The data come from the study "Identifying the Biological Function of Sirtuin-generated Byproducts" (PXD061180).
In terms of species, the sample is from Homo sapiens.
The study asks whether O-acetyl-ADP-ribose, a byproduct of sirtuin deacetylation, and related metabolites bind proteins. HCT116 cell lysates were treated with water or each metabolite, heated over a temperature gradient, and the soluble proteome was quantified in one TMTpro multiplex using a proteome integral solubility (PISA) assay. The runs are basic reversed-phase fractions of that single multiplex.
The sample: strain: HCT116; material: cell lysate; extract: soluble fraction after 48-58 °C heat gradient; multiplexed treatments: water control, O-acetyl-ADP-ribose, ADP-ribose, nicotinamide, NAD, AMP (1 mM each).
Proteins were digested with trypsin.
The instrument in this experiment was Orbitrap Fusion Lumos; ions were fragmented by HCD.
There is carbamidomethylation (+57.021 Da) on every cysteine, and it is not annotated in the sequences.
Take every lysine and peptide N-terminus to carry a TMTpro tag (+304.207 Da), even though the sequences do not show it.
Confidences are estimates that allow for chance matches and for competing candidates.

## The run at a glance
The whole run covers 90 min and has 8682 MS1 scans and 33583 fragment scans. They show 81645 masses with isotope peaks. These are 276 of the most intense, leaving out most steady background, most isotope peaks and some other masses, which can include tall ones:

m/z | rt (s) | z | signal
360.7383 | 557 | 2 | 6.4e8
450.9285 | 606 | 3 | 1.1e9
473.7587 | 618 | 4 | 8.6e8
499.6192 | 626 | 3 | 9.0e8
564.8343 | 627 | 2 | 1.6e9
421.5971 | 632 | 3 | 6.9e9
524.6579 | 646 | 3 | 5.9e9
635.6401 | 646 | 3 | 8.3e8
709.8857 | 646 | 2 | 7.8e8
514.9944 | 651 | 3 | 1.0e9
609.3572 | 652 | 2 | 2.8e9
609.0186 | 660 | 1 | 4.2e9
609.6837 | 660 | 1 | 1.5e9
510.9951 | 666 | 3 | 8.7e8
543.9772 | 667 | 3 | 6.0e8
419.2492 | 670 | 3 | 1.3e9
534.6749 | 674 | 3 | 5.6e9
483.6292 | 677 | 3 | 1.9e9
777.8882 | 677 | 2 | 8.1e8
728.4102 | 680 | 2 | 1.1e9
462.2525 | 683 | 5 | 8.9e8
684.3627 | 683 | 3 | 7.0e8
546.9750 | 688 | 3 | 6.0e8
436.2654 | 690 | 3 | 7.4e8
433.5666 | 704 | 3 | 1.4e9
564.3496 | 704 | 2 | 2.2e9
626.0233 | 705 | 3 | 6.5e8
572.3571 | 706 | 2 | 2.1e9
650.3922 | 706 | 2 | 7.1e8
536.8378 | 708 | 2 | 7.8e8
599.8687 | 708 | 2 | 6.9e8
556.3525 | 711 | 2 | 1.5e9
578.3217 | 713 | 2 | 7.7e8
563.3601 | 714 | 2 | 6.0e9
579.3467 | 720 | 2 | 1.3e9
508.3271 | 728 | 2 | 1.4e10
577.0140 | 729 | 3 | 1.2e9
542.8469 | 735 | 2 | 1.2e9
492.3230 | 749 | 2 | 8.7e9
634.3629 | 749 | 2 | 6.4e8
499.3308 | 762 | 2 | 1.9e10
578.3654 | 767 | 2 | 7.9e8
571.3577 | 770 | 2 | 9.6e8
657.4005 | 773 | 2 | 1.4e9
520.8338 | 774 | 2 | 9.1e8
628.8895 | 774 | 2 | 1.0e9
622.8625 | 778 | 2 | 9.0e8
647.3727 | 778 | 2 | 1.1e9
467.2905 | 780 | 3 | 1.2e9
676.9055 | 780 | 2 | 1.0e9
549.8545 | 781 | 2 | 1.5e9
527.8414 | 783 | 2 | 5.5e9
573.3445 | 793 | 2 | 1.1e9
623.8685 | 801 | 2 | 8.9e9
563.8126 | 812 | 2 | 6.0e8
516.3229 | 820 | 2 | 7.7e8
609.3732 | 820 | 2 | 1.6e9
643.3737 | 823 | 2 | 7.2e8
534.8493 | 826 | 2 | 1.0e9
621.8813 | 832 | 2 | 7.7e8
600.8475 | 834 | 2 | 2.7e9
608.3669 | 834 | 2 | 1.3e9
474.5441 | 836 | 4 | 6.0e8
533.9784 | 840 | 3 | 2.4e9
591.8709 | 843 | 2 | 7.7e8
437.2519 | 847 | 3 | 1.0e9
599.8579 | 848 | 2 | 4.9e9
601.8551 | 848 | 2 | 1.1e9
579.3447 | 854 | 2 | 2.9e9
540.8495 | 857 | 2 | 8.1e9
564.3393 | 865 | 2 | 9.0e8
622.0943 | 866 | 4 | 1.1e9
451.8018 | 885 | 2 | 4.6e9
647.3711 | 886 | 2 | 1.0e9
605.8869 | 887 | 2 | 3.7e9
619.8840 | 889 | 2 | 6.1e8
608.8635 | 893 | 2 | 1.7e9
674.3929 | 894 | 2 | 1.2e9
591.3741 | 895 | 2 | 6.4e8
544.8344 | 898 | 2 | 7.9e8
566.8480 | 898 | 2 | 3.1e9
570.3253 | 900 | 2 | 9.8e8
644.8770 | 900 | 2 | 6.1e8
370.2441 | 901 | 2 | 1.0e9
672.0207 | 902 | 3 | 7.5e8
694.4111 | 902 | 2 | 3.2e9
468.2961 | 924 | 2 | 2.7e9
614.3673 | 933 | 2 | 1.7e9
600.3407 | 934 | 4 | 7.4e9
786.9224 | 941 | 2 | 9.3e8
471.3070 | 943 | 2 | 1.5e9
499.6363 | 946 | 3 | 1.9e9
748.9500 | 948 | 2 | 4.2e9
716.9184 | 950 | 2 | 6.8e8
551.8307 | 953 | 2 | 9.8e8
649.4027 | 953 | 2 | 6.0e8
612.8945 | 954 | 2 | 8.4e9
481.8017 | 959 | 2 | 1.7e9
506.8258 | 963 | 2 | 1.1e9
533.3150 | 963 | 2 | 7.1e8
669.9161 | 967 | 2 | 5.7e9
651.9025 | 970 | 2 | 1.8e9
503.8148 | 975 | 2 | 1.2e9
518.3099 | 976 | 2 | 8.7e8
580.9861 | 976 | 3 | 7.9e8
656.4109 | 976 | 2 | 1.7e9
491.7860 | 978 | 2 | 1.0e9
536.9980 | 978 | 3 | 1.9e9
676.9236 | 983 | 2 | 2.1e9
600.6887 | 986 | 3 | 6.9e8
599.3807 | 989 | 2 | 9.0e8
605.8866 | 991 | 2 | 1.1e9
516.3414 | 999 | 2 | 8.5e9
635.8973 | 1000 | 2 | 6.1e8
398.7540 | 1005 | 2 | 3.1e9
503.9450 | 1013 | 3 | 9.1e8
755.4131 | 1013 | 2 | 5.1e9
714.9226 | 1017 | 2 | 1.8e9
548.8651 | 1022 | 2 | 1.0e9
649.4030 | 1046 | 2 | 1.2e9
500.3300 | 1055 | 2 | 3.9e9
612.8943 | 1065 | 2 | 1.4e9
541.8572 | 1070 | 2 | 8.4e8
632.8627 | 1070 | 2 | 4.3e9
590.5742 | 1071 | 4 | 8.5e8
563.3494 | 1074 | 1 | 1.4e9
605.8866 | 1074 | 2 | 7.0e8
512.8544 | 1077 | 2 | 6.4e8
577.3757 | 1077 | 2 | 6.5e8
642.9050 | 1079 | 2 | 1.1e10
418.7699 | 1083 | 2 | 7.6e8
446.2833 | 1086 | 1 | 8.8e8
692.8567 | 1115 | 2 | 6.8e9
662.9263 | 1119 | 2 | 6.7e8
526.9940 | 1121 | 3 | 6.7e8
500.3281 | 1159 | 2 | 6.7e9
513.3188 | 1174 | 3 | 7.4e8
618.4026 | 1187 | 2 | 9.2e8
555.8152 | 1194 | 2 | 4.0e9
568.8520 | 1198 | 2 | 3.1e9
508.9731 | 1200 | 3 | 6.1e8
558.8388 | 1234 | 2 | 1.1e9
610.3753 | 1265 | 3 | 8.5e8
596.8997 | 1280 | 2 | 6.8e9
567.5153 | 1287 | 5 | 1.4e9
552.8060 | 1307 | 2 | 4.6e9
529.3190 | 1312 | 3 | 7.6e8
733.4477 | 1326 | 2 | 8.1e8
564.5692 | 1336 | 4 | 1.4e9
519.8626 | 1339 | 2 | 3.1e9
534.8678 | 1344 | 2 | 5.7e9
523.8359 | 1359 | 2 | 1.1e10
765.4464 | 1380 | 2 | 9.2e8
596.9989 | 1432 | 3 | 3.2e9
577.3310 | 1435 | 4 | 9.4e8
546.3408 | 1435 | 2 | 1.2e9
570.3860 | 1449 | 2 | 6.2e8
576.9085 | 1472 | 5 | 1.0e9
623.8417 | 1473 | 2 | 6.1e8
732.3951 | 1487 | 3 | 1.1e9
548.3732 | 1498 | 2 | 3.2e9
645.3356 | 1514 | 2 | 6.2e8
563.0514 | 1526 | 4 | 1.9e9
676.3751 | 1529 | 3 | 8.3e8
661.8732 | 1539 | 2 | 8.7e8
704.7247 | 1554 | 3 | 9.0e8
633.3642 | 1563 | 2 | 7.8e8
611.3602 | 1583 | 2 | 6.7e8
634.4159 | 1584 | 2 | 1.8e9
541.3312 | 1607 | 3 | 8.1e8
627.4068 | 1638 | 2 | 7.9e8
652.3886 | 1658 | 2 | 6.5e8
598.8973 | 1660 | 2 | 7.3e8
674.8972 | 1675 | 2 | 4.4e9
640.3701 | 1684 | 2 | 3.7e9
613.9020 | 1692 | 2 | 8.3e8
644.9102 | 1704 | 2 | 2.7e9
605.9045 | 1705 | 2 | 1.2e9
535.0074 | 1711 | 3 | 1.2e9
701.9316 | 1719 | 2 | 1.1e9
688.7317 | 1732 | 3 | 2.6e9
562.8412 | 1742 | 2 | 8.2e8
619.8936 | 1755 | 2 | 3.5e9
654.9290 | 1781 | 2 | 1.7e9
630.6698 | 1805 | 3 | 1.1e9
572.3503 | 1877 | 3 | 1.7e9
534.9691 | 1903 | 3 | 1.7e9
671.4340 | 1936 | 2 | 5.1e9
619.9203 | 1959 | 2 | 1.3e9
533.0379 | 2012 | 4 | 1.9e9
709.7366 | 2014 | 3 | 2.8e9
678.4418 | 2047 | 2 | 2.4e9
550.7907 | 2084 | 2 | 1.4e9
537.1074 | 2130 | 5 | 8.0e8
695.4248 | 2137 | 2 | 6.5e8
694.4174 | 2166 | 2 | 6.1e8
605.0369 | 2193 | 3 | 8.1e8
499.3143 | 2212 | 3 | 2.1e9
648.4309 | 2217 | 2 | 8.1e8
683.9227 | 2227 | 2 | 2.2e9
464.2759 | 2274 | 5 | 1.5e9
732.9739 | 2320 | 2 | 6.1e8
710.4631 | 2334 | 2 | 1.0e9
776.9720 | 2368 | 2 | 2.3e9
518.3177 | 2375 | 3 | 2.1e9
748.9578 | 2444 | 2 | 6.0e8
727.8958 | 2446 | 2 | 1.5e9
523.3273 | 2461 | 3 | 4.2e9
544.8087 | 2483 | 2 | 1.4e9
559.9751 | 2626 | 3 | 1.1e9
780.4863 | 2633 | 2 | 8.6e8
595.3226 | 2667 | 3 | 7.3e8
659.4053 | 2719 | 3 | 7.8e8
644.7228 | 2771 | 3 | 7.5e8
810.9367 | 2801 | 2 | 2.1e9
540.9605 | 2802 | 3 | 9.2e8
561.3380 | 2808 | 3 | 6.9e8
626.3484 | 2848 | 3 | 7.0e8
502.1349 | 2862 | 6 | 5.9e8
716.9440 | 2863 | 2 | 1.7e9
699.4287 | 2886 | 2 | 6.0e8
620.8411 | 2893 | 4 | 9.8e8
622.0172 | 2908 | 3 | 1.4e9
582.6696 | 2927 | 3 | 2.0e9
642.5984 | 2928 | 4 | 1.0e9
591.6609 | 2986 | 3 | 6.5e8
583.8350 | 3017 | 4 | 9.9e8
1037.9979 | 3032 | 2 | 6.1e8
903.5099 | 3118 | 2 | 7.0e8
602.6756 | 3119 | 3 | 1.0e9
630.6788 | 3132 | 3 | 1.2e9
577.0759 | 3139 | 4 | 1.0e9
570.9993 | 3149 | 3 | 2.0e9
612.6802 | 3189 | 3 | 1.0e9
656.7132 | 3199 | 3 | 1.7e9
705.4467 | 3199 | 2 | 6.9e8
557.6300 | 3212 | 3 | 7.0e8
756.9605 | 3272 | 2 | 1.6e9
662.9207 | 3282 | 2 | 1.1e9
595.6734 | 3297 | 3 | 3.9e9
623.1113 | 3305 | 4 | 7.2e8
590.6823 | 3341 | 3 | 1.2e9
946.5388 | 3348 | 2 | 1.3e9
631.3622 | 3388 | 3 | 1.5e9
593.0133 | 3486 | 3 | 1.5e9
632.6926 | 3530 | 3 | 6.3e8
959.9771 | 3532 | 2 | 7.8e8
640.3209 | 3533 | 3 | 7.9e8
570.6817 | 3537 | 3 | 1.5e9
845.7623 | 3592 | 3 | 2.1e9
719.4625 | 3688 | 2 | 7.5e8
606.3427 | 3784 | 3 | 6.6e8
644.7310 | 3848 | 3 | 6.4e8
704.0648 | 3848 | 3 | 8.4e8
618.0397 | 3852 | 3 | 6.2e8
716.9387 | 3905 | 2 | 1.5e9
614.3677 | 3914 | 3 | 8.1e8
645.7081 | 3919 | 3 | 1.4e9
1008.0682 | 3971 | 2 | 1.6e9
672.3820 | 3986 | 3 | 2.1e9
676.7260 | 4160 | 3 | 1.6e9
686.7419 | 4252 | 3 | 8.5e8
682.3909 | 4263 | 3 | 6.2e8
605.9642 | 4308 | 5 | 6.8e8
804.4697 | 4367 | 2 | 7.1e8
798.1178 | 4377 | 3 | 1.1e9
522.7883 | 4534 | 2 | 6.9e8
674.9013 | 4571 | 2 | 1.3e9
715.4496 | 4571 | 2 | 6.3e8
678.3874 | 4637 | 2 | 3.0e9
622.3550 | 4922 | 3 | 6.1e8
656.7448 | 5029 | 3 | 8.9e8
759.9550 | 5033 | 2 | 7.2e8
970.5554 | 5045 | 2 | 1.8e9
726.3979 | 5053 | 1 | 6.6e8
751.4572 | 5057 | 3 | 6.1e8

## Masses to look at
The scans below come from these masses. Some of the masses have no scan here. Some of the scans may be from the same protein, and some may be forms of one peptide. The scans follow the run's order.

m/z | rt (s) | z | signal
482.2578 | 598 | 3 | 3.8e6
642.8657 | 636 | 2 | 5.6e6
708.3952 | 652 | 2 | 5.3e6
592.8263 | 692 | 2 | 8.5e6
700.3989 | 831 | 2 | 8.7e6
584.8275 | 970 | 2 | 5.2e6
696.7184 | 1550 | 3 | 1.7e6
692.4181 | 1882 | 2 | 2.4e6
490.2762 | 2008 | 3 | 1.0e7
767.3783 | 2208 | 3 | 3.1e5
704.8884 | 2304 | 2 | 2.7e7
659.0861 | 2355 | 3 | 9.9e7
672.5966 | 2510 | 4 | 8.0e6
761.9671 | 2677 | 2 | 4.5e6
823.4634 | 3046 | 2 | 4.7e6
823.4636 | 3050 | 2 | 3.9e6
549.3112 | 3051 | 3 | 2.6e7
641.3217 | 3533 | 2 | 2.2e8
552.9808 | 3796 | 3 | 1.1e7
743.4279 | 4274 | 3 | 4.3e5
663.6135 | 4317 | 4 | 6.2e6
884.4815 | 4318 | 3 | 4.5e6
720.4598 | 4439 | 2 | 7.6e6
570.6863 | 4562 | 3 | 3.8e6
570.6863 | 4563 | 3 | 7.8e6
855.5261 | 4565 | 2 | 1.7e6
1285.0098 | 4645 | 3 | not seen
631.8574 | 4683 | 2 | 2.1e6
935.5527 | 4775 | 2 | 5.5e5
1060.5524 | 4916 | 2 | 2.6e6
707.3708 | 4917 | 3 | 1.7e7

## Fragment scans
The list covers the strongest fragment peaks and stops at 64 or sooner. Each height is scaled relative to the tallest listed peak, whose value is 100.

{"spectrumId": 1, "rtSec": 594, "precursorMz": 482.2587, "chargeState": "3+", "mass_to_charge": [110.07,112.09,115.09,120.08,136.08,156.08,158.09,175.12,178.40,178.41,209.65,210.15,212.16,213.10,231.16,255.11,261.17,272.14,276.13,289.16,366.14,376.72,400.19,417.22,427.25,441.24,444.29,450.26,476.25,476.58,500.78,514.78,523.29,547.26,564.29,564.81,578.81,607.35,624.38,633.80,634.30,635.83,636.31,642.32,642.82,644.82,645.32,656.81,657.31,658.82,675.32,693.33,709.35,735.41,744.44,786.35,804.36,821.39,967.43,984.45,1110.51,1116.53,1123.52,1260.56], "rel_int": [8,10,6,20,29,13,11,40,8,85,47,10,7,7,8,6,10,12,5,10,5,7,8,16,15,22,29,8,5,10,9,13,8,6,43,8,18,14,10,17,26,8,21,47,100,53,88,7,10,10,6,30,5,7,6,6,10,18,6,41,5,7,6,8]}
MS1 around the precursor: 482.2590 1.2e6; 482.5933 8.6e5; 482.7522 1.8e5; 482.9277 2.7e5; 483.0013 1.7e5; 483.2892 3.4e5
Fragment annotation: y1 +R = 175.12, y2 +N = 289.16, y3 +Q = 417.22, y4 +F = 564.29, y5 +E = 693.33, y6 +Q = 821.39, y7 +Y = 984.45, b1^2 +R = 231.16, b2 +Y = 624.38, b3^2 +Q = 376.72, b4^2 +E = 441.24, b5^2 +F = 514.78, b6^2 +Q = 578.81, b7^2 +N = 635.83, y1-17 = 158.09, y2-17 = 272.14, y3-17 = 400.19, y4-17 = 547.26, y5-18 = 675.32, y6-17 = 804.36, y7-17 = 967.43, b2-17 = 607.35, b3-17 = 735.41, precursor-18^3 = 476.25, precursor-17^3 = 476.58, imm R-17 = 112.09, imm F = 120.08, imm Y = 136.08
Proposed peptides:
1. RYQEFQNR: secure

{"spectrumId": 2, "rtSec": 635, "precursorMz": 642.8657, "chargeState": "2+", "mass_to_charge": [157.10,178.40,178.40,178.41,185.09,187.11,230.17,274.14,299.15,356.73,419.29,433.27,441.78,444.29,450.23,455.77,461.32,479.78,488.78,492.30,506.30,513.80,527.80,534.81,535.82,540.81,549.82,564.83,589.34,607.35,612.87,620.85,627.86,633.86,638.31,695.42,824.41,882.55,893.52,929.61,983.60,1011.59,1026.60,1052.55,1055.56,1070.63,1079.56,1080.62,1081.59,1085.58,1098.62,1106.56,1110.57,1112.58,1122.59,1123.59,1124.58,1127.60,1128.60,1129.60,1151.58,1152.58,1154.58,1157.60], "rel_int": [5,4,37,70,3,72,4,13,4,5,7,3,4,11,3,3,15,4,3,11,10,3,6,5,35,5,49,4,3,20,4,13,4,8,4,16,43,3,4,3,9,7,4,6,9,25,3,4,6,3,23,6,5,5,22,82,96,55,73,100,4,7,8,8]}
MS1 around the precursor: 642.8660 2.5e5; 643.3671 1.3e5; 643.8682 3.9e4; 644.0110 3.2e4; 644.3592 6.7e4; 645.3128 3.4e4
Fragment annotation: y2 +PA = 187.11, y3 +S = 274.14, y9 = 824.41, b1 +R = 461.32, b6^2 = 455.77, b7 +T = 1011.59, b7^2 = 506.30, b8 +S = 1098.62, b8^2 = 549.82, b4-17 = 695.42, b6-17 = 893.52, b8-18 = 1080.62, b8-17 = 1081.59, b8-18^2 = 540.81, b9-18^2 = 589.34, a7 = 983.60, a8 = 1070.63, precursor-18^2 = 633.86, PPGPT internal = 450.23
Proposed peptides:
1. RPPGPTTSPA: uncertain

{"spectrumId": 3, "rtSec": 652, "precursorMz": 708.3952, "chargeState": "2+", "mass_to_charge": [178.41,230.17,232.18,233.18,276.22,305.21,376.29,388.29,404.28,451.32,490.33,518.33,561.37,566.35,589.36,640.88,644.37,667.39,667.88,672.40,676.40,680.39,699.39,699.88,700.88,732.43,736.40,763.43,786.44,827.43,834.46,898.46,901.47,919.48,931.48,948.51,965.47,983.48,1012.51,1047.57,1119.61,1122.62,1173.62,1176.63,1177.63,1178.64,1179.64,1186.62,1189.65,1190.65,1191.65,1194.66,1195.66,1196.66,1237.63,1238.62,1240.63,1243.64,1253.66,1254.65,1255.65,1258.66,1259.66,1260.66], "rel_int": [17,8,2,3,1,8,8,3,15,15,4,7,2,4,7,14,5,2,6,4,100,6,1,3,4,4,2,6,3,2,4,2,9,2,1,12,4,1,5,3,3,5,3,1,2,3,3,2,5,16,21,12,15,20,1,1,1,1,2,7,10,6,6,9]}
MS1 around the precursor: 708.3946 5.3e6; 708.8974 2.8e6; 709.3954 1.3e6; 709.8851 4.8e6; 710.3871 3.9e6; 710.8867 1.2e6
Fragment annotation: y1 +K = 451.32, y2 +D = 566.35, y3 +N = 680.39, y4 +M[+15.9949] = 827.43, y5 +A = 898.46, y6 +N = 1012.51, b1 +V = 404.28, b2 +N = 518.33, b3 +A = 589.36, b4 +M[+15.9949] = 736.40, b6 +ND = 965.47, y4-64 = 763.43, y5-64 = 834.46, y6-64 = 948.51, b4-64 = 672.40, b5-64 = 786.44, b6-64 = 901.47, a1 = 376.29, a2 = 490.33, a3 = 561.37, precursor-64^2 = 676.40, precursor-18^2 = 699.39, precursor-17^2 = 699.88, cleaved tag = 305.21
Proposed peptides:
1. VNAM[+15.9949]NDK: secure

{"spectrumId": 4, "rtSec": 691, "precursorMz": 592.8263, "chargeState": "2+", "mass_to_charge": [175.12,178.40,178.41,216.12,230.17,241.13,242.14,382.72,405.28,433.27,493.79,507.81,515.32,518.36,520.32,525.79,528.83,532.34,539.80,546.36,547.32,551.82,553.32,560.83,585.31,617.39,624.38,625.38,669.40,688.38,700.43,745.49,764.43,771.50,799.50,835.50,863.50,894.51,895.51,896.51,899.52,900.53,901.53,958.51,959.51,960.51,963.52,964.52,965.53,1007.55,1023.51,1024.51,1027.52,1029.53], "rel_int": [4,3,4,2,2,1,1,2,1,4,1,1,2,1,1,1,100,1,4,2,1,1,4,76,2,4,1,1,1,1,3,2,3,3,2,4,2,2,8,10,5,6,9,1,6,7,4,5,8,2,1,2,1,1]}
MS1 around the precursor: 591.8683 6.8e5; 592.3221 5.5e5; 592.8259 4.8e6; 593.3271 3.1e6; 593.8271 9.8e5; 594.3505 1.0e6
Fragment annotation: y1 +R = 175.12, b1 +Q = 433.27, b2 +L = 546.36, b3 +A = 617.39, b4 +M[+15.9949] = 764.43, b5 +V = 863.50, y6-64 = 688.38, b4-64 = 700.43, b5-64 = 799.50, a1 = 405.28, a2 = 518.36, a5 = 835.50, precursor-64^2 = 560.83
Proposed peptides:
1. QLAM[+15.9949]VM[+15.9949]R: probable

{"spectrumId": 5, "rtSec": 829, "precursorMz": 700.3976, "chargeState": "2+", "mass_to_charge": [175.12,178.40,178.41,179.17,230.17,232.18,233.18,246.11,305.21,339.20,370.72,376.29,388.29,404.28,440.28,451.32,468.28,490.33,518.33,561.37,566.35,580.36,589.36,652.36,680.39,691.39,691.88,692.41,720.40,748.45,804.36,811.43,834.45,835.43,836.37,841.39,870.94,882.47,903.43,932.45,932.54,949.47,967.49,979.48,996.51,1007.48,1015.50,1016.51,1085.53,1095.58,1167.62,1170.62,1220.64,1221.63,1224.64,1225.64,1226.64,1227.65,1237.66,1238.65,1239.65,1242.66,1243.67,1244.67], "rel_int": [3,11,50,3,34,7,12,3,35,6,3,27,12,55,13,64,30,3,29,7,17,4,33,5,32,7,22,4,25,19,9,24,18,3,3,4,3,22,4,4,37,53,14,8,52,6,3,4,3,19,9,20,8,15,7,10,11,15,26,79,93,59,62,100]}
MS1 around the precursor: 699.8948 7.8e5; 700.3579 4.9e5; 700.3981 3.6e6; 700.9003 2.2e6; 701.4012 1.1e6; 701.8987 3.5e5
Against scan 3, this peptide measures about 16.00 Da lighter. The peaks in common include scan 3's b1, b2, b3, y1, y2 and y3. Moved by the same mass: that scan's b4 to 720.40, b6 to 949.47, y4 to 811.43, y5 to 882.47, y6 to 996.51.
Fragment annotation: y1 +K = 451.32, y2 +D = 566.35, y3 +N = 680.39, y4 +M = 811.43, y5 +A = 882.47, y6 +N = 996.51, b1 +V = 404.28, b2 +N = 518.33, b3 +A = 589.36, b4 +M = 720.40, b5 +N = 834.45, b6 +D = 949.47, y6-17 = 979.48, b6-17 = 932.45, a1 = 376.29, a2 = 490.33, a3 = 561.37, a4 = 692.41, precursor-18^2 = 691.39, precursor-17^2 = 691.88, cleaved tag = 305.21
Proposed peptides:
1. VNAMNDK: secure

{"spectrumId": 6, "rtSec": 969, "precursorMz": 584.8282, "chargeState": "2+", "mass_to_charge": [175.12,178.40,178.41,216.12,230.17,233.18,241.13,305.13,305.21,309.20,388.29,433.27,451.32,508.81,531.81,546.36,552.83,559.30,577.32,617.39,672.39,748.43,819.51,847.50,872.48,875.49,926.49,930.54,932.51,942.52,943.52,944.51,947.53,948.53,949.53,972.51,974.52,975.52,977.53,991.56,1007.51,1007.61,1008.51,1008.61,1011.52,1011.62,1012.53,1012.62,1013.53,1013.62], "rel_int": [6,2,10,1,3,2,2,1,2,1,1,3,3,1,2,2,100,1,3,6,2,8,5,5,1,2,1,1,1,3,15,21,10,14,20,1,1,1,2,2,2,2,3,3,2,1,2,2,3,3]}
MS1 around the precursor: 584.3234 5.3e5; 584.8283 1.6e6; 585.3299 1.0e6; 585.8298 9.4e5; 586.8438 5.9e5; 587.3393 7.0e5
Relative to scan 4, the neutral mass is about 16.00 Da lighter. The peaks in common include that scan's b1, b2, b3 and y1. Shifted by that mass: that scan's b4 to 748.43, b5 to 847.50.
Fragment annotation: y1 +R = 175.12, b1 +Q = 433.27, b2 +L = 546.36, b3 +A = 617.39, b4 +M = 748.43, b5 +V = 847.50, y2-17 = 305.13, y5-64 = 559.30, y6-64 = 672.39, b6-64 = 930.54, a5 = 819.51, precursor-64^2 = 552.83, cleaved tag = 305.21
Proposed peptides:
1. QLAMVM[+15.9949]R: probable

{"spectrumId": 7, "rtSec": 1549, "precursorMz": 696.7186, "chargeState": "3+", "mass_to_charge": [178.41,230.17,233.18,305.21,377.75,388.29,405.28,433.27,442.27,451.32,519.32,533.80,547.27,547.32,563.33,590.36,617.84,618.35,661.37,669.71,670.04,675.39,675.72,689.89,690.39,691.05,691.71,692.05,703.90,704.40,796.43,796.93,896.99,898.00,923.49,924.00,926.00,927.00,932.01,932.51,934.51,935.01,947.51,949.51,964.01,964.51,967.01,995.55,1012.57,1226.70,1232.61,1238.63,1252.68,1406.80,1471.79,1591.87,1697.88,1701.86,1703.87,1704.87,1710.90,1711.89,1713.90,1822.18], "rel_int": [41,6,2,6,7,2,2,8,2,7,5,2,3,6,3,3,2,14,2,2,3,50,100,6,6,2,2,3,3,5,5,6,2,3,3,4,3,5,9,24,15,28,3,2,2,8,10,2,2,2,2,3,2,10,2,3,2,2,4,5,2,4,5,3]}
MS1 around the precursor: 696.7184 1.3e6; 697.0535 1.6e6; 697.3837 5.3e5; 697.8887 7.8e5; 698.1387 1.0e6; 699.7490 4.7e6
Fragment annotation: y1 +K = 451.32, y3^2 +FR = 377.75, y4^2 +E = 442.27, y5 +E = 1012.57, y6^2 +L = 563.33, y7 +T = 1226.70, b1 +Q = 433.27, b2 +N = 547.32, b3 +A = 618.35, y5-17 = 995.55, y9-64 = 1406.80, y11-64 = 1591.87, a1 = 405.28, a2 = 519.32, a3 = 590.36, precursor-64^3 = 675.39, precursor-17^3 = 691.05, cleaved tag = 305.21, precursor-64^3 13C = 675.72
Proposed peptides:
1. QNAPM[+15.9949]TLEEFRK: probable

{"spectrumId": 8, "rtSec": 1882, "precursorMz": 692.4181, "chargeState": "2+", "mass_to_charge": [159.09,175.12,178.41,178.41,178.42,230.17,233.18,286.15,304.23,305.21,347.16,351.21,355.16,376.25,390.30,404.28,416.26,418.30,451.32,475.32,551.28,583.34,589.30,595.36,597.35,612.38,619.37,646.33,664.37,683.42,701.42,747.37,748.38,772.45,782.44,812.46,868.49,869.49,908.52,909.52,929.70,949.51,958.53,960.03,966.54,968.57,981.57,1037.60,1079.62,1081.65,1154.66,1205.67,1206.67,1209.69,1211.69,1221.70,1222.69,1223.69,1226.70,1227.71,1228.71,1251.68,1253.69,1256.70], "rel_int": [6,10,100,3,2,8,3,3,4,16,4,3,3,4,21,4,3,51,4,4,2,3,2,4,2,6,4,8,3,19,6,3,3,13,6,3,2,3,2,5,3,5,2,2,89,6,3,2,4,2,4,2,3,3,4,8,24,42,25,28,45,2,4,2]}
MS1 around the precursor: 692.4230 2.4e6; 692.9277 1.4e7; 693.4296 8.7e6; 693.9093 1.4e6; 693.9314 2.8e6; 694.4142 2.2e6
Fragment annotation: y1 +R = 175.12, y3 +IQ = 416.26, y5 +PV = 612.38, y6 +A = 683.42, y7 +E = 812.46, y8 +G = 869.49, y9 +P = 966.54, b1 +L = 418.30, b4 +PGE = 701.42, b5 +A = 772.45, b7 +PV = 968.57, b8 +I = 1081.65, y2-17 = 286.15, y5-17 = 595.36, y9-17 = 949.51, a1 = 390.30, PGEA internal = 355.16, PGEAPV internal = 551.28, cleaved tag = 305.21
Proposed peptides:
1. LPGEAPVIQR: secure

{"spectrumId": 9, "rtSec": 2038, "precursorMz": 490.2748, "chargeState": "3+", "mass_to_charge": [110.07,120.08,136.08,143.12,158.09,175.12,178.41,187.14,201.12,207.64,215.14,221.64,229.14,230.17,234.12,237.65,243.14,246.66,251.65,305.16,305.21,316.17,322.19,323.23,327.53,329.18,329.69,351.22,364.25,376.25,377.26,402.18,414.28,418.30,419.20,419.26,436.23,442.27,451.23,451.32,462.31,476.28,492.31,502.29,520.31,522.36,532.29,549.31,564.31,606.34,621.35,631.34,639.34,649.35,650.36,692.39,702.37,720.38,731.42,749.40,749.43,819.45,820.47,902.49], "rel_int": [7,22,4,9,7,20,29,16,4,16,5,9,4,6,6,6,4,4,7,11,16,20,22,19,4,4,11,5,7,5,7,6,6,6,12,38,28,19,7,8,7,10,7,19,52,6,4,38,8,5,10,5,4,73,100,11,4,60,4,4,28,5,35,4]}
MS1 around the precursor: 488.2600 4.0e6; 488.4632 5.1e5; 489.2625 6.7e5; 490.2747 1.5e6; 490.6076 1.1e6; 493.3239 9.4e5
Fragment annotation: y1 +R = 175.12, y2 +F = 322.19, y3 +N = 436.23, y4 +L = 549.31, y5 +T = 650.36, y6 +V = 749.43, y7 +A = 820.47, b1 +N = 419.26, b2 +T = 520.31, b3 +E = 649.35, b4 +A = 720.38, b5 +V = 819.45, y1-17 = 158.09, y2-17 = 305.16, y3-17 = 419.20, y4-17 = 532.29, y6-18 = 731.42, b2-18 = 502.29, b3-18 = 631.34, b4-18 = 702.37, b6-18 = 902.49, a2 = 492.31, a3 = 621.35, a4 = 692.39, TL-28 internal = 187.14, VT internal = 201.12, TL internal = 215.14, TLN internal = 329.18, imm F = 120.08, cleaved tag = 305.21
Proposed peptides:
1. NTEAVTLNFR: secure

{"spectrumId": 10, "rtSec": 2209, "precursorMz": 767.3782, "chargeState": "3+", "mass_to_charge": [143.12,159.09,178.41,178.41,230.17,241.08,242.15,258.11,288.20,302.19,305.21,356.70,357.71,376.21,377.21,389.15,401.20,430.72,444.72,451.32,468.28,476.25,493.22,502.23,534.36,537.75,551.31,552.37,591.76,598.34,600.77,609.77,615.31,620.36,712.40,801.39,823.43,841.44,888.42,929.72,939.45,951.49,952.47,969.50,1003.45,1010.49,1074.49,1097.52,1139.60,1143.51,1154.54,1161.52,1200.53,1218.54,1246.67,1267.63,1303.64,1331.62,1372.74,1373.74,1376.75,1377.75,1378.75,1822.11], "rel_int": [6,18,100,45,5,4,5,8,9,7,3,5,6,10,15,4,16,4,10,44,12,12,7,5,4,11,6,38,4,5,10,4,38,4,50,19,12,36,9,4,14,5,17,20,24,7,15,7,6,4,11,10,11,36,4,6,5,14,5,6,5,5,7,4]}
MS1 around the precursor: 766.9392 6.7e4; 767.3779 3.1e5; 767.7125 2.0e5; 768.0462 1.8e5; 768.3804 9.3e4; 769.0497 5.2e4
Fragment annotation: y1 +K = 451.32, y2 +T = 552.37, y3 +C = 712.40, y3^2 = 356.70, y4 +E = 841.44, y5 +Q = 969.50, y7 +GL = 1139.60, b1 +Y = 468.28, b2 +M[+15.9949] = 615.31, b3 +W = 801.39, b4 +S = 888.42, b5 +D = 1003.45, b6 +A = 1074.49, b7 +S = 1161.52, b8 +G = 1218.54, b9 +L = 1331.62, y2-18 = 534.36, y4-18 = 823.43, y5-18 = 951.49, y5-17 = 952.47, y5-18^2 = 476.25, b2-64 = 551.31, b5-64 = 939.45, b6-64 = 1010.49, b7-64 = 1097.52, b7-18 = 1143.51, b8-64 = 1154.54, b8-18 = 1200.53, b9-64 = 1267.63, a9 = 1303.64, LQ internal = 242.15, QE internal = 258.11, WSD internal = 389.15, imm W = 159.09, cleaved tag = 305.21
Proposed peptides:
1. YM[+15.9949]WSDASGLQECTK: secure

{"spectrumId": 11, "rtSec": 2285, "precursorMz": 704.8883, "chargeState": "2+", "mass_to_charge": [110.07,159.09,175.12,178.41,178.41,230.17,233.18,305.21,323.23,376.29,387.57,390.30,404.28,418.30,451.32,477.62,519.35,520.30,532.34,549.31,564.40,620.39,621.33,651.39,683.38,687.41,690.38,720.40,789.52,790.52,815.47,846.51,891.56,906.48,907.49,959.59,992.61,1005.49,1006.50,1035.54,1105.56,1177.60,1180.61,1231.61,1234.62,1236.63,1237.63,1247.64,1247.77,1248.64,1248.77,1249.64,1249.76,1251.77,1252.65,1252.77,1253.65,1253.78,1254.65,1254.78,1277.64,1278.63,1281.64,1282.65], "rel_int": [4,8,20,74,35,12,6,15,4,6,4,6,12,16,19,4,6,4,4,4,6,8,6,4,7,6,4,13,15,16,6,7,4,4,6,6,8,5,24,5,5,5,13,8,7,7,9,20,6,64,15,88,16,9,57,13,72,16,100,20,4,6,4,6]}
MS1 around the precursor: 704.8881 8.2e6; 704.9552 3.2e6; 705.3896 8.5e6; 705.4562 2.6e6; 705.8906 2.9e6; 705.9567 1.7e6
Fragment annotation: y1 +R = 175.12, y8 = 1005.49, b1 +V = 404.28, b3 +GC = 621.33, b4 +V = 720.40, b5 +W = 906.48, a1 = 376.29, imm W = 159.09, cleaved tag = 305.21
Proposed peptides:
1. VGCVWQTVR: probable

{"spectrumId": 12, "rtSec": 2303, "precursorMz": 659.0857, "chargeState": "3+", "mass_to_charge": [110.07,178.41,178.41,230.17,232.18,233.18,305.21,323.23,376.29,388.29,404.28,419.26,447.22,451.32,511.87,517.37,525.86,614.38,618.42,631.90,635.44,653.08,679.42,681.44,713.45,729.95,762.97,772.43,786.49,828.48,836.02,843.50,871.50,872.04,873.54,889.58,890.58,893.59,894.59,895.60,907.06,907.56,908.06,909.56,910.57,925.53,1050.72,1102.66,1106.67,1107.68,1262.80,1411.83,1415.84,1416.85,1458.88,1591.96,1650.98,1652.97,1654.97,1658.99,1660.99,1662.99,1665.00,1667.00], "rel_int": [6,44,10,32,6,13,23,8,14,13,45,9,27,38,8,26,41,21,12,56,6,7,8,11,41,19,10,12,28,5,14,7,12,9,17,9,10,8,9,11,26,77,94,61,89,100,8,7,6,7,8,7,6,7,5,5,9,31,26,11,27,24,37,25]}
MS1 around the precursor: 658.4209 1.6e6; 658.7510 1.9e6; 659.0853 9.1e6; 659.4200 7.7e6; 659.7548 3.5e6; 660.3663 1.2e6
Fragment annotation: y1 +K = 451.32, y2 +Y = 614.38, y3 +V = 713.45, y4 +D = 828.48, y5 +P = 925.53, y6^2 +K = 679.42, y7 +T = 1458.88, y7^2 = 729.95, y8^2 +I = 786.49, b1 +V = 404.28, b2 +I = 517.37, b3 +T = 618.42, b4 +K = 1050.72, b4^2 = 525.86, b6 +PD = 1262.80, b6^2 = 631.90, b7^2 +V = 681.44, b8^2 +Y = 762.97, a1 = 376.29, precursor-18^3 = 653.08, cleaved tag = 305.21
Proposed peptides:
1. VITKPDVYK: secure

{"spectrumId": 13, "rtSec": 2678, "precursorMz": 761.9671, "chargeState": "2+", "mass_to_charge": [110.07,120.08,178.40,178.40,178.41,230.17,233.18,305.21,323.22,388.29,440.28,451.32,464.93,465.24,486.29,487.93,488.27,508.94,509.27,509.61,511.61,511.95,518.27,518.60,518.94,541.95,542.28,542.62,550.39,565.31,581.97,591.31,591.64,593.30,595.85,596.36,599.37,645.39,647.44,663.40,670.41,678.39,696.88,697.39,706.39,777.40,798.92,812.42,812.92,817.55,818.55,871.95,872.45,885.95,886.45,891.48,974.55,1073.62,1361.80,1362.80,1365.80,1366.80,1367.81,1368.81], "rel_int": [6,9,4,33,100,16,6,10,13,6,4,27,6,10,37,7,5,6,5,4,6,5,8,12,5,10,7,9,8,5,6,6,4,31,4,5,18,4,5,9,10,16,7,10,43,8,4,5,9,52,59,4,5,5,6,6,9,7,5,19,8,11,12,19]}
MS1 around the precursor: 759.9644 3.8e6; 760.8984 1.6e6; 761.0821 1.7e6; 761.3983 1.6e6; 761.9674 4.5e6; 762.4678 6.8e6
Fragment annotation: y1 +K = 451.32, y2 +V = 550.39, y5 +PGL = 817.55, b1 +C = 465.24, b2 +Q = 593.30, b3 +I = 706.39, a2 = 565.31, a3 = 678.39, cleaved tag = 305.21
Proposed peptides:
1. CQIPGLVK: probable

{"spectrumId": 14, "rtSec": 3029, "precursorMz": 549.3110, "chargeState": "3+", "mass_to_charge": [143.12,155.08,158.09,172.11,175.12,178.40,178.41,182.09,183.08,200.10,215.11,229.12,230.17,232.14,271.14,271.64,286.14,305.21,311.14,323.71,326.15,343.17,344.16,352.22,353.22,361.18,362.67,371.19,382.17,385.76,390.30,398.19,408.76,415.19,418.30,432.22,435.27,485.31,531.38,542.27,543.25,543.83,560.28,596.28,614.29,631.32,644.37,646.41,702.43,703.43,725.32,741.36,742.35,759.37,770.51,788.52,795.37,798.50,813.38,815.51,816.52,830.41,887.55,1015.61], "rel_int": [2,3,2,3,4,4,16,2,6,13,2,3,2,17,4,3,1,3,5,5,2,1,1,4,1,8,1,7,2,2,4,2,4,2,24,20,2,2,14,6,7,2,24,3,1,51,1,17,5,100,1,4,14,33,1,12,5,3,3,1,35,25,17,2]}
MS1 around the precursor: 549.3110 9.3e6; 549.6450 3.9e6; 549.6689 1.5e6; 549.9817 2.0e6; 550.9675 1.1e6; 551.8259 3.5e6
Fragment annotation: y1 +R = 175.12, y2 +G = 232.14, y3 +E = 361.18, y4 +A = 432.22, y5 +Q = 560.28, y6 +A = 631.32, y7 +Q = 759.37, y8 +A = 830.41, b1 +L = 418.30, b2 +L = 531.38, b3 +D = 646.41, b4 +G = 703.43, b5 +L = 816.52, b6 +A = 887.55, b7 +Q = 1015.61, y1-17 = 158.09, y2-17 = 215.11, y3-18 = 343.17, y3-17 = 344.16, y4-17 = 415.19, y5-18 = 542.27, y5-17 = 543.25, y5-18^2 = 271.64, y6-17 = 614.29, y7-18 = 741.36, y7-17 = 742.35, y7-18^2 = 371.19, y8-17 = 813.38, b5-18 = 798.50, a1 = 390.30, a5 = 788.52, AQ-28 internal = 172.11, AQ internal = 200.10, LD internal = 229.12, AQA internal = 271.14, LDG internal = 286.14, cleaved tag = 305.21
Proposed peptides:
1. LLDGLAQAQAEGR: secure

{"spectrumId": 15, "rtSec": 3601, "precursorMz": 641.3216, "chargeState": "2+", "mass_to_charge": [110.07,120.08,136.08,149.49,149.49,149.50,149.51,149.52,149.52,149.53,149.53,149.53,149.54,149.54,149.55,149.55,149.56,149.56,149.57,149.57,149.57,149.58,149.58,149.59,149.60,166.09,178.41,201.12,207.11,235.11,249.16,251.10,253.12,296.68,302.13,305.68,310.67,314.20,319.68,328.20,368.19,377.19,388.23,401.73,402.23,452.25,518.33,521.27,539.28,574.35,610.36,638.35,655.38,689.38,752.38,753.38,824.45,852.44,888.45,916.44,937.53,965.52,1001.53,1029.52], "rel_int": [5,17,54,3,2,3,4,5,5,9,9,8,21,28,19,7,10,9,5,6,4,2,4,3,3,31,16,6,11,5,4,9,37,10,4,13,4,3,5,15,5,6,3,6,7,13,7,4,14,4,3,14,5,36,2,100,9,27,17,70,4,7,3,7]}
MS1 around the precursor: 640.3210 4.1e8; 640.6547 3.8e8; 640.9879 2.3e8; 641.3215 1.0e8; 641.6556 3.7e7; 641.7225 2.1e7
Fragment annotation: y1 +F = 166.09, y2 +S = 253.12, b1 +M[+15.9949] = 452.25, b2 +S = 539.28, b3 +V = 638.35, b4 +D = 753.38, b5 +Y = 916.44, b6 +I = 1029.52, y2-18 = 235.11, b2-18 = 521.27, b3-64 = 574.35, b4-64 = 689.38, b5-64 = 852.44, b6-64 = 965.52, a3 = 610.36, a5 = 888.45, a6 = 1001.53, IS internal = 201.12, SVD internal = 302.13, imm F = 120.08, imm Y = 136.08
Proposed peptides:
1. M[+15.9949]SVDYISF: secure

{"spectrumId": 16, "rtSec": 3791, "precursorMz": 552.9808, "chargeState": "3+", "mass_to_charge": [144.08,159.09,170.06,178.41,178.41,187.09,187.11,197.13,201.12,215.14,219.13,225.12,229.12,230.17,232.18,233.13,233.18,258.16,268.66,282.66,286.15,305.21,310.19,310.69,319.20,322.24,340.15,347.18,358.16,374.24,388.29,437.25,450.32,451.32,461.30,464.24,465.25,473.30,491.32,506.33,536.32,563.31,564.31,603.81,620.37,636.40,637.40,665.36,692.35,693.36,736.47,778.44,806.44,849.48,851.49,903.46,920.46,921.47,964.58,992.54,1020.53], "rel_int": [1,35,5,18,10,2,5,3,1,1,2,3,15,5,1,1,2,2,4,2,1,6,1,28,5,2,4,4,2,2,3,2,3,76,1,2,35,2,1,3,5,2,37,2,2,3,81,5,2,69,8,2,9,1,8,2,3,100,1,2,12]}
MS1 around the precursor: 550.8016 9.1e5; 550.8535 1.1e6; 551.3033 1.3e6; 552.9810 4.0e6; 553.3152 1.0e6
Fragment annotation: y1 +K = 451.32, y2 +W = 637.40, y2^2 = 319.20, y3 +V = 736.47, y4 +D = 851.49, y5 +L = 964.58, b1 +C = 465.25, b2 +V = 564.31, b3 +E = 693.36, b4 +L = 806.44, b5 +D = 921.47, b6 +V = 1020.53, y2-17 = 620.37, y2-17^2 = 310.69, b5-18 = 903.46, a1 = 437.25, a2 = 536.32, a3 = 665.36, a4 = 778.44, a6 = 992.54, VE-28 internal = 201.12, VE internal = 229.12, VW-28 internal = 258.16, VW internal = 286.15, ELD-18 internal = 340.15, ELD internal = 358.16, imm W = 159.09, cleaved tag = 305.21
Proposed peptides:
1. CVELDVWK: secure

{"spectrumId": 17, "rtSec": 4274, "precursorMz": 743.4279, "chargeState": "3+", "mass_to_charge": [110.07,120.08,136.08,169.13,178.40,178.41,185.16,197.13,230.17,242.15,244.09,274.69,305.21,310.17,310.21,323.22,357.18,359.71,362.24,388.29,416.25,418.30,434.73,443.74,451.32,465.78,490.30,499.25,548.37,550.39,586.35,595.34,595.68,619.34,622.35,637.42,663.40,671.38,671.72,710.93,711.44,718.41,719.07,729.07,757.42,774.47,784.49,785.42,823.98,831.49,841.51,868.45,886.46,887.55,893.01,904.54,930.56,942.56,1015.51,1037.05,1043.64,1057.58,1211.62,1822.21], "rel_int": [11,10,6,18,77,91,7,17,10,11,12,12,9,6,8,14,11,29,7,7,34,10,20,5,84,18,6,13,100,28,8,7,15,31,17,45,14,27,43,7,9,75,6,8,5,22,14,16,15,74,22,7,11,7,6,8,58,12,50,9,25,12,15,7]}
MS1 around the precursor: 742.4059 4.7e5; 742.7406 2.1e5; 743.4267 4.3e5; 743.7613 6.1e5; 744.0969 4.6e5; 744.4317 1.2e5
Fragment annotation: y1 +K = 451.32, y2 +V = 550.39, y3 +S = 637.42, y4 +F = 784.49, y5 +G = 841.51, y6 +T = 942.56, y7 +D = 1057.58, b1 +G = 362.24, b2 +Q = 490.30, b3 +E = 619.34, b4 +V = 718.41, b5 +I = 831.49, b6 +V = 930.56, b7 +I = 1043.64, y3-18^2 = 310.21, QEV internal = 357.18, imm F = 120.08, cleaved tag = 305.21
Proposed peptides:
1. GQEVIVIQDTGFSVK: secure

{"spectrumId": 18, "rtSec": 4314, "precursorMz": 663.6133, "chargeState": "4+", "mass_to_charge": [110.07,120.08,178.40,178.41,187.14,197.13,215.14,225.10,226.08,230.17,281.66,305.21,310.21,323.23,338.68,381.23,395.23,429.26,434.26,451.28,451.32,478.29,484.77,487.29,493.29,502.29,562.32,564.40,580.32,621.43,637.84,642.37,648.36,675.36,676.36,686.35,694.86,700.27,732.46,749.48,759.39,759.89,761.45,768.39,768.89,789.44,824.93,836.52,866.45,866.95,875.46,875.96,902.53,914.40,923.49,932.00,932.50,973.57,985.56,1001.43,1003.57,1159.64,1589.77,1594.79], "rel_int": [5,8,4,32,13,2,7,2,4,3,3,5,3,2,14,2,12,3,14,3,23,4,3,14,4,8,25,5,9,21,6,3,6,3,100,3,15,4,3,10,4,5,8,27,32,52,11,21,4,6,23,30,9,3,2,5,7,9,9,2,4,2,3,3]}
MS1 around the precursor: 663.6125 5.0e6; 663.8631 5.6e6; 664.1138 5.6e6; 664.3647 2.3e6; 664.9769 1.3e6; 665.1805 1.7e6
Fragment annotation: y1 +K = 451.32, y2 +L = 564.40, y3 +G = 621.43, y4 +Q = 749.48, y5 +S = 836.52, y6 +H = 973.57, y6^2 = 487.29, y8 +GE = 1159.64, y8^2 = 580.32, y9^2 +D = 637.84, y10^2 +N = 694.86, y11^2 +F = 768.39, y12^2 +L = 824.93, y13^2 +T = 875.46, y14^2 +I = 932.00, b1 +E = 434.26, b2 +Q = 562.32, b3 +N = 676.36, b4 +L = 789.44, b5 +I = 902.53, b6 +T = 1003.57, y4-17 = 732.46, y6-18^2 = 478.29, y10-17^2 = 686.35, y11-18^2 = 759.39, y11-17^2 = 759.89, y13-18^2 = 866.45, y13-17^2 = 866.95, y14-17^2 = 923.49, b6-18 = 985.56, a3 = 648.36, a4 = 761.45, IT-28 internal = 187.14, IT-18 internal = 197.13, IT internal = 215.14, HS internal = 225.10, imm H = 110.07, imm F = 120.08, cleaved tag = 305.21, y11^2 13C = 768.89, y13^2 13C = 875.96, y14^2 13C = 932.50
Proposed peptides:
1. EQNLITLFNDGEHSQGLK: secure

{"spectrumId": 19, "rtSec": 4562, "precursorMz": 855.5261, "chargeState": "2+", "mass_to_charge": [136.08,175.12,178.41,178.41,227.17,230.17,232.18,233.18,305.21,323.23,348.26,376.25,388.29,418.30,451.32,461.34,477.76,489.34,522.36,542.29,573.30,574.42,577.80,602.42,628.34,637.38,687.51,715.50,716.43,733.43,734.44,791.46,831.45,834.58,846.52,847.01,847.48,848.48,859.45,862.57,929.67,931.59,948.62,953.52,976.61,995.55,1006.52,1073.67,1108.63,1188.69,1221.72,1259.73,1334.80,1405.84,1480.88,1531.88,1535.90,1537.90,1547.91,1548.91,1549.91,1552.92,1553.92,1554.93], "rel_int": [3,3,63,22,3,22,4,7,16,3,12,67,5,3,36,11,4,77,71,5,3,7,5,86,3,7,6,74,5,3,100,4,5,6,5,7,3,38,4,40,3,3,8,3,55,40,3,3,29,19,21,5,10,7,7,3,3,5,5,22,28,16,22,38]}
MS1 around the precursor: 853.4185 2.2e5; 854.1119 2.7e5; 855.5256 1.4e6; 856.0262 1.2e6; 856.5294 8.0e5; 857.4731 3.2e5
Fragment annotation: y1 +K = 451.32, y2 +A = 522.36, y3 +D = 637.38, y4 +P = 734.44, y5 +N = 848.48, y6 +F = 995.55, y7 +L = 1108.63, y8 +I = 1221.72, y9 +I = 1334.80, b1 +A = 376.25, b2 +I = 489.34, b3 +I = 602.42, b4 +L = 715.50, b5 +F = 862.57, b6 +N = 976.61, b7 +P = 1073.67, b8 +D = 1188.69, b9 +A = 1259.73, y4-18 = 716.43, y5-17 = 831.45, a1 = 348.26, a2 = 461.34, a3 = 574.42, a4 = 687.51, a5 = 834.58, a6 = 948.62, precursor-18^2 = 846.52, precursor-17^2 = 847.01, II internal = 227.17, cleaved tag = 305.21
Proposed peptides:
1. AIILFNPDAK: secure

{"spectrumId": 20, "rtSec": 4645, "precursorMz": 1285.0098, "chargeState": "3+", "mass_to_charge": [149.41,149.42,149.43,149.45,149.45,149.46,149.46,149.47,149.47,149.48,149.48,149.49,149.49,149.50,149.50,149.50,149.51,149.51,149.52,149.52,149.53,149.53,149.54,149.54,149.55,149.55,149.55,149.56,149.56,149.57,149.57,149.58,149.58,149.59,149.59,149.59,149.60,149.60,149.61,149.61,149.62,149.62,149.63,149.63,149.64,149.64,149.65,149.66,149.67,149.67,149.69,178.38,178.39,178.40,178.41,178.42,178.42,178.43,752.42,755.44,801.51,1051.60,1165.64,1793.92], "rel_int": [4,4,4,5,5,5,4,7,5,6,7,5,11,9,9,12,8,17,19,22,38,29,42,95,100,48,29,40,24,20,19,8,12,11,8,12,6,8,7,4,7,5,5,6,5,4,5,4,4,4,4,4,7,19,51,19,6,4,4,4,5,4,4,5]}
Fragment annotation: y7 = 1051.60, y9 +GG = 1165.64, b5 = 801.51
Proposed peptides:
1. LAALQLM[+15.9949]QQNASQLETPSSLENGGPSSLESK: uncertain

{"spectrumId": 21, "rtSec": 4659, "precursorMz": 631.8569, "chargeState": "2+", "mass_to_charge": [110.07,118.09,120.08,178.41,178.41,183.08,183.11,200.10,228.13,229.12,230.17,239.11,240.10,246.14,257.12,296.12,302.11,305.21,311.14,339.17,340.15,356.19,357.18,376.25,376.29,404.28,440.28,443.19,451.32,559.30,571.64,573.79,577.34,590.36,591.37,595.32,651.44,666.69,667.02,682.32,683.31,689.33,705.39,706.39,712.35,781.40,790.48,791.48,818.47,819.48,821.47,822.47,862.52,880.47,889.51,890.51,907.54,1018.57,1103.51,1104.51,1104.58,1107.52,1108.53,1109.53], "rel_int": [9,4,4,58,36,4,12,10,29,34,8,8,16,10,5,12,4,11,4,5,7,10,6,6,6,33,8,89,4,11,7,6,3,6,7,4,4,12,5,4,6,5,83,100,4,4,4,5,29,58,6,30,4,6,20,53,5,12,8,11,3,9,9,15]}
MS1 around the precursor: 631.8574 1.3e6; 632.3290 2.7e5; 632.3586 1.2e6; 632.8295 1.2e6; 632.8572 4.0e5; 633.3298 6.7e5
Fragment annotation: y1 +V = 118.09, y2 +Q = 246.14, b1 +V = 404.28, b2 +W = 590.36, b3 +D = 705.39, b4 +L = 818.47, b5 +A = 889.51, y2-18 = 228.13, y2-17 = 229.12, y3-18 = 356.19, y3-17 = 357.18, a1 = 376.29, a4 = 790.48, cleaved tag = 305.21
Proposed peptides:
1. VWDLAQQV: secure

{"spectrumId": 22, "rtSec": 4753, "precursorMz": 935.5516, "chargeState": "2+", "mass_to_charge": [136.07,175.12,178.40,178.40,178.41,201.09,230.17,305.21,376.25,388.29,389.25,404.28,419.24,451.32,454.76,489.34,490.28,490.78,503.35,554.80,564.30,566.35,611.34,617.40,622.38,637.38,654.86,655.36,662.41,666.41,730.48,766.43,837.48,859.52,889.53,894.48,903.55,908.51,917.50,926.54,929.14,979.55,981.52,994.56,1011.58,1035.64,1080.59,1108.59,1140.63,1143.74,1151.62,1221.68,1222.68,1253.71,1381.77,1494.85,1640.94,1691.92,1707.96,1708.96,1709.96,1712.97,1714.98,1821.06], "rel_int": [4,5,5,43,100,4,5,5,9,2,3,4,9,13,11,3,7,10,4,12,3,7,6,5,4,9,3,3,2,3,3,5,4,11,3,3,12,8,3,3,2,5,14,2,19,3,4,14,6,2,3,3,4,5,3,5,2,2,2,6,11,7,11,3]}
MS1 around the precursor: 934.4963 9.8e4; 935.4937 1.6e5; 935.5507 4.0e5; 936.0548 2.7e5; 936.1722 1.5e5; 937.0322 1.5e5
Fragment annotation: y1 +R = 175.12, y3 +TL = 389.25, y9 = 1011.58, y10 +E = 1140.63, y11 +L = 1253.71, y12 +Q = 1381.77, y13 +L = 1494.85, b1 +A = 376.25, b2 +L = 489.34, b3 +Q = 617.40, b4 +L = 730.48, b5 +E = 859.52, y9-17 = 994.56, precursor-18^2 = 926.54, cleaved tag = 305.21
Proposed peptides:
1. ALQLEPPTVVETLR: secure

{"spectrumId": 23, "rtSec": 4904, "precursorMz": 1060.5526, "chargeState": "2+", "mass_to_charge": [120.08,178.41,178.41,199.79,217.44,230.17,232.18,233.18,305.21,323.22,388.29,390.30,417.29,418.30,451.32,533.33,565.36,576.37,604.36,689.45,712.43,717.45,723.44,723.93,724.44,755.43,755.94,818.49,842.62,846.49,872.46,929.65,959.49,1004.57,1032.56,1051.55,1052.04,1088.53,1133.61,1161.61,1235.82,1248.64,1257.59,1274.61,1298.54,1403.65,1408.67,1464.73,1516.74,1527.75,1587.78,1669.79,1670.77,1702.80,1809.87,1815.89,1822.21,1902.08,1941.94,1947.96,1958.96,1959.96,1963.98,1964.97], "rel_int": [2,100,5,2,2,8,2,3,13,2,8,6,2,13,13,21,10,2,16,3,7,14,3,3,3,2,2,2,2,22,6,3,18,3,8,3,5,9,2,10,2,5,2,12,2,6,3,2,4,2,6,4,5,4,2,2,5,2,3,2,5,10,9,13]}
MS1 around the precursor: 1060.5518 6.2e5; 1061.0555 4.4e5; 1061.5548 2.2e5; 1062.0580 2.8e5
Fragment annotation: y1 +K = 451.32, y2 +N = 565.36, y3 +F = 712.43, y4 +C = 872.46, y5 +S = 959.49, y6 +E = 1088.53, y7 +W = 1274.61, y8 +E = 1403.65, y9 +L = 1516.74, y10 +A = 1587.78, y11 +D = 1702.80, b1 +L = 418.30, b2 +D = 533.33, b3 +A = 604.36, b4 +L = 717.45, b5 +E = 846.49, b6 +W = 1032.56, b7 +E = 1161.61, b8 +S = 1248.64, b9 +C = 1408.67, b11 +FN = 1669.79, y7-17 = 1257.59, a1 = 390.30, a3 = 576.37, a4 = 689.45, a5 = 818.49, a6 = 1004.57, a7 = 1133.61, precursor-18^2 = 1051.55, precursor-17^2 = 1052.04, imm F = 120.08, cleaved tag = 305.21
Proposed peptides:
1. LDALEWESCFNK: secure

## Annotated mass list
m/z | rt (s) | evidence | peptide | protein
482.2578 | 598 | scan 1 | RYQEFQNR | PLCB3
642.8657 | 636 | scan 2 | RPPGPTTSPA (uncertain) | PLCB3, if the peptide is right
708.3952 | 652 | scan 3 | VNAM[+15.9949]NDK | CPSF3
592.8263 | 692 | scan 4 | QLAM[+15.9949]VM[+15.9949]R | SERPINE2
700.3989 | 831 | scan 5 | VNAMNDK | CPSF3
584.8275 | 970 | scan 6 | QLAMVM[+15.9949]R | SERPINE2
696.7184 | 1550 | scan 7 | QNAPM[+15.9949]TLEEFRK | GBF1
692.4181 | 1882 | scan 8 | LPGEAPVIQR | GBF1
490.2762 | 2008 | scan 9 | NTEAVTLNFR | CPSF3
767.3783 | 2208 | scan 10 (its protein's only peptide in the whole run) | YM[+15.9949]WSDASGLQECTK | TECPR1 (rests on one peptide)
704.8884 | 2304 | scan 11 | VGCVWQTVR | GBF1
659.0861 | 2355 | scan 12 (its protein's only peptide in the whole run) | VITKPDVYK | NACA (or a close relative) (rests on one peptide)
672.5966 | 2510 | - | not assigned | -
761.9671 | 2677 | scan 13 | CQIPGLVK | CLUH
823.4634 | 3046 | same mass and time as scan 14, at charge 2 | LLDGLAQAQAEGR | PLCB3
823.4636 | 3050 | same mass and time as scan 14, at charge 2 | LLDGLAQAQAEGR | PLCB3
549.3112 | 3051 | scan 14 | LLDGLAQAQAEGR | PLCB3
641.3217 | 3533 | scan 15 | M[+15.9949]SVDYISF | CPSF3
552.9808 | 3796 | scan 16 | CVELDVWK | PLCB3
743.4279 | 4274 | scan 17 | GQEVIVIQDTGFSVK | CLUH
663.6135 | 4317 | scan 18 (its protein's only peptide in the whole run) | EQNLITLFNDGEHSQGLK | EDRF1 (rests on one peptide)
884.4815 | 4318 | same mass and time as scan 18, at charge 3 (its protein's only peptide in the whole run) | EQNLITLFNDGEHSQGLK | EDRF1 (rests on one peptide)
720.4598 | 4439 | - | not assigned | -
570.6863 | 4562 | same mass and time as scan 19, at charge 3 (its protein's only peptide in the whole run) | AIILFNPDAK | RXRB (rests on one peptide)
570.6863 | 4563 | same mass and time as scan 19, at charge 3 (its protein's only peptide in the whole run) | AIILFNPDAK | RXRB (rests on one peptide)
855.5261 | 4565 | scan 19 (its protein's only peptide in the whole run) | AIILFNPDAK | RXRB (rests on one peptide)
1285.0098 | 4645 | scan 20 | LAALQLM[+15.9949]QQNASQLETPSSLENGGPSSLESK (uncertain) | CLUH, if the peptide is right
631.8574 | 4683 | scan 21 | VWDLAQQV | WDR77
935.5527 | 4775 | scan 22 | ALQLEPPTVVETLR | PLCB3
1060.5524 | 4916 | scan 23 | LDALEWESCFNK | GBF1
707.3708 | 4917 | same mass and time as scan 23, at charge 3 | LDALEWESCFNK | GBF1

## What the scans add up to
- Scans 1, 14, 16 and 22: 4 peptides of 1-phosphatidylinositol 4,5-bisphosphate phosphodiesterase beta-3 (PLCB3, Q01970). These scans cover residues 10-23, 360-367, 992-1004 and 1030-1037 of its 1234 residues. Scan 2 may belong here too.
- Scans 3, 5, 9 and 15: 3 peptides of Cleavage and polyadenylation specificity factor subunit 3 (CPSF3, Q9UKF6). These scans cover residues 286-292, 386-393 and 450-459 of its 684 residues.
- Scans 7, 8, 11 and 23: 4 peptides of Golgi-specific brefeldin A-resistance guanine nucleotide exchange factor 1 (GBF1, Q92538). These scans cover residues 792-801, 846-857, 1172-1180 and 1581-1592 of its 1860 residues.
- Scans 13 and 17: 2 peptides of Clustered mitochondria protein homolog (CLUH, O75153). These scans cover residues 37-51 and 753-760 of its 1309 residues. Scan 20 may belong here too.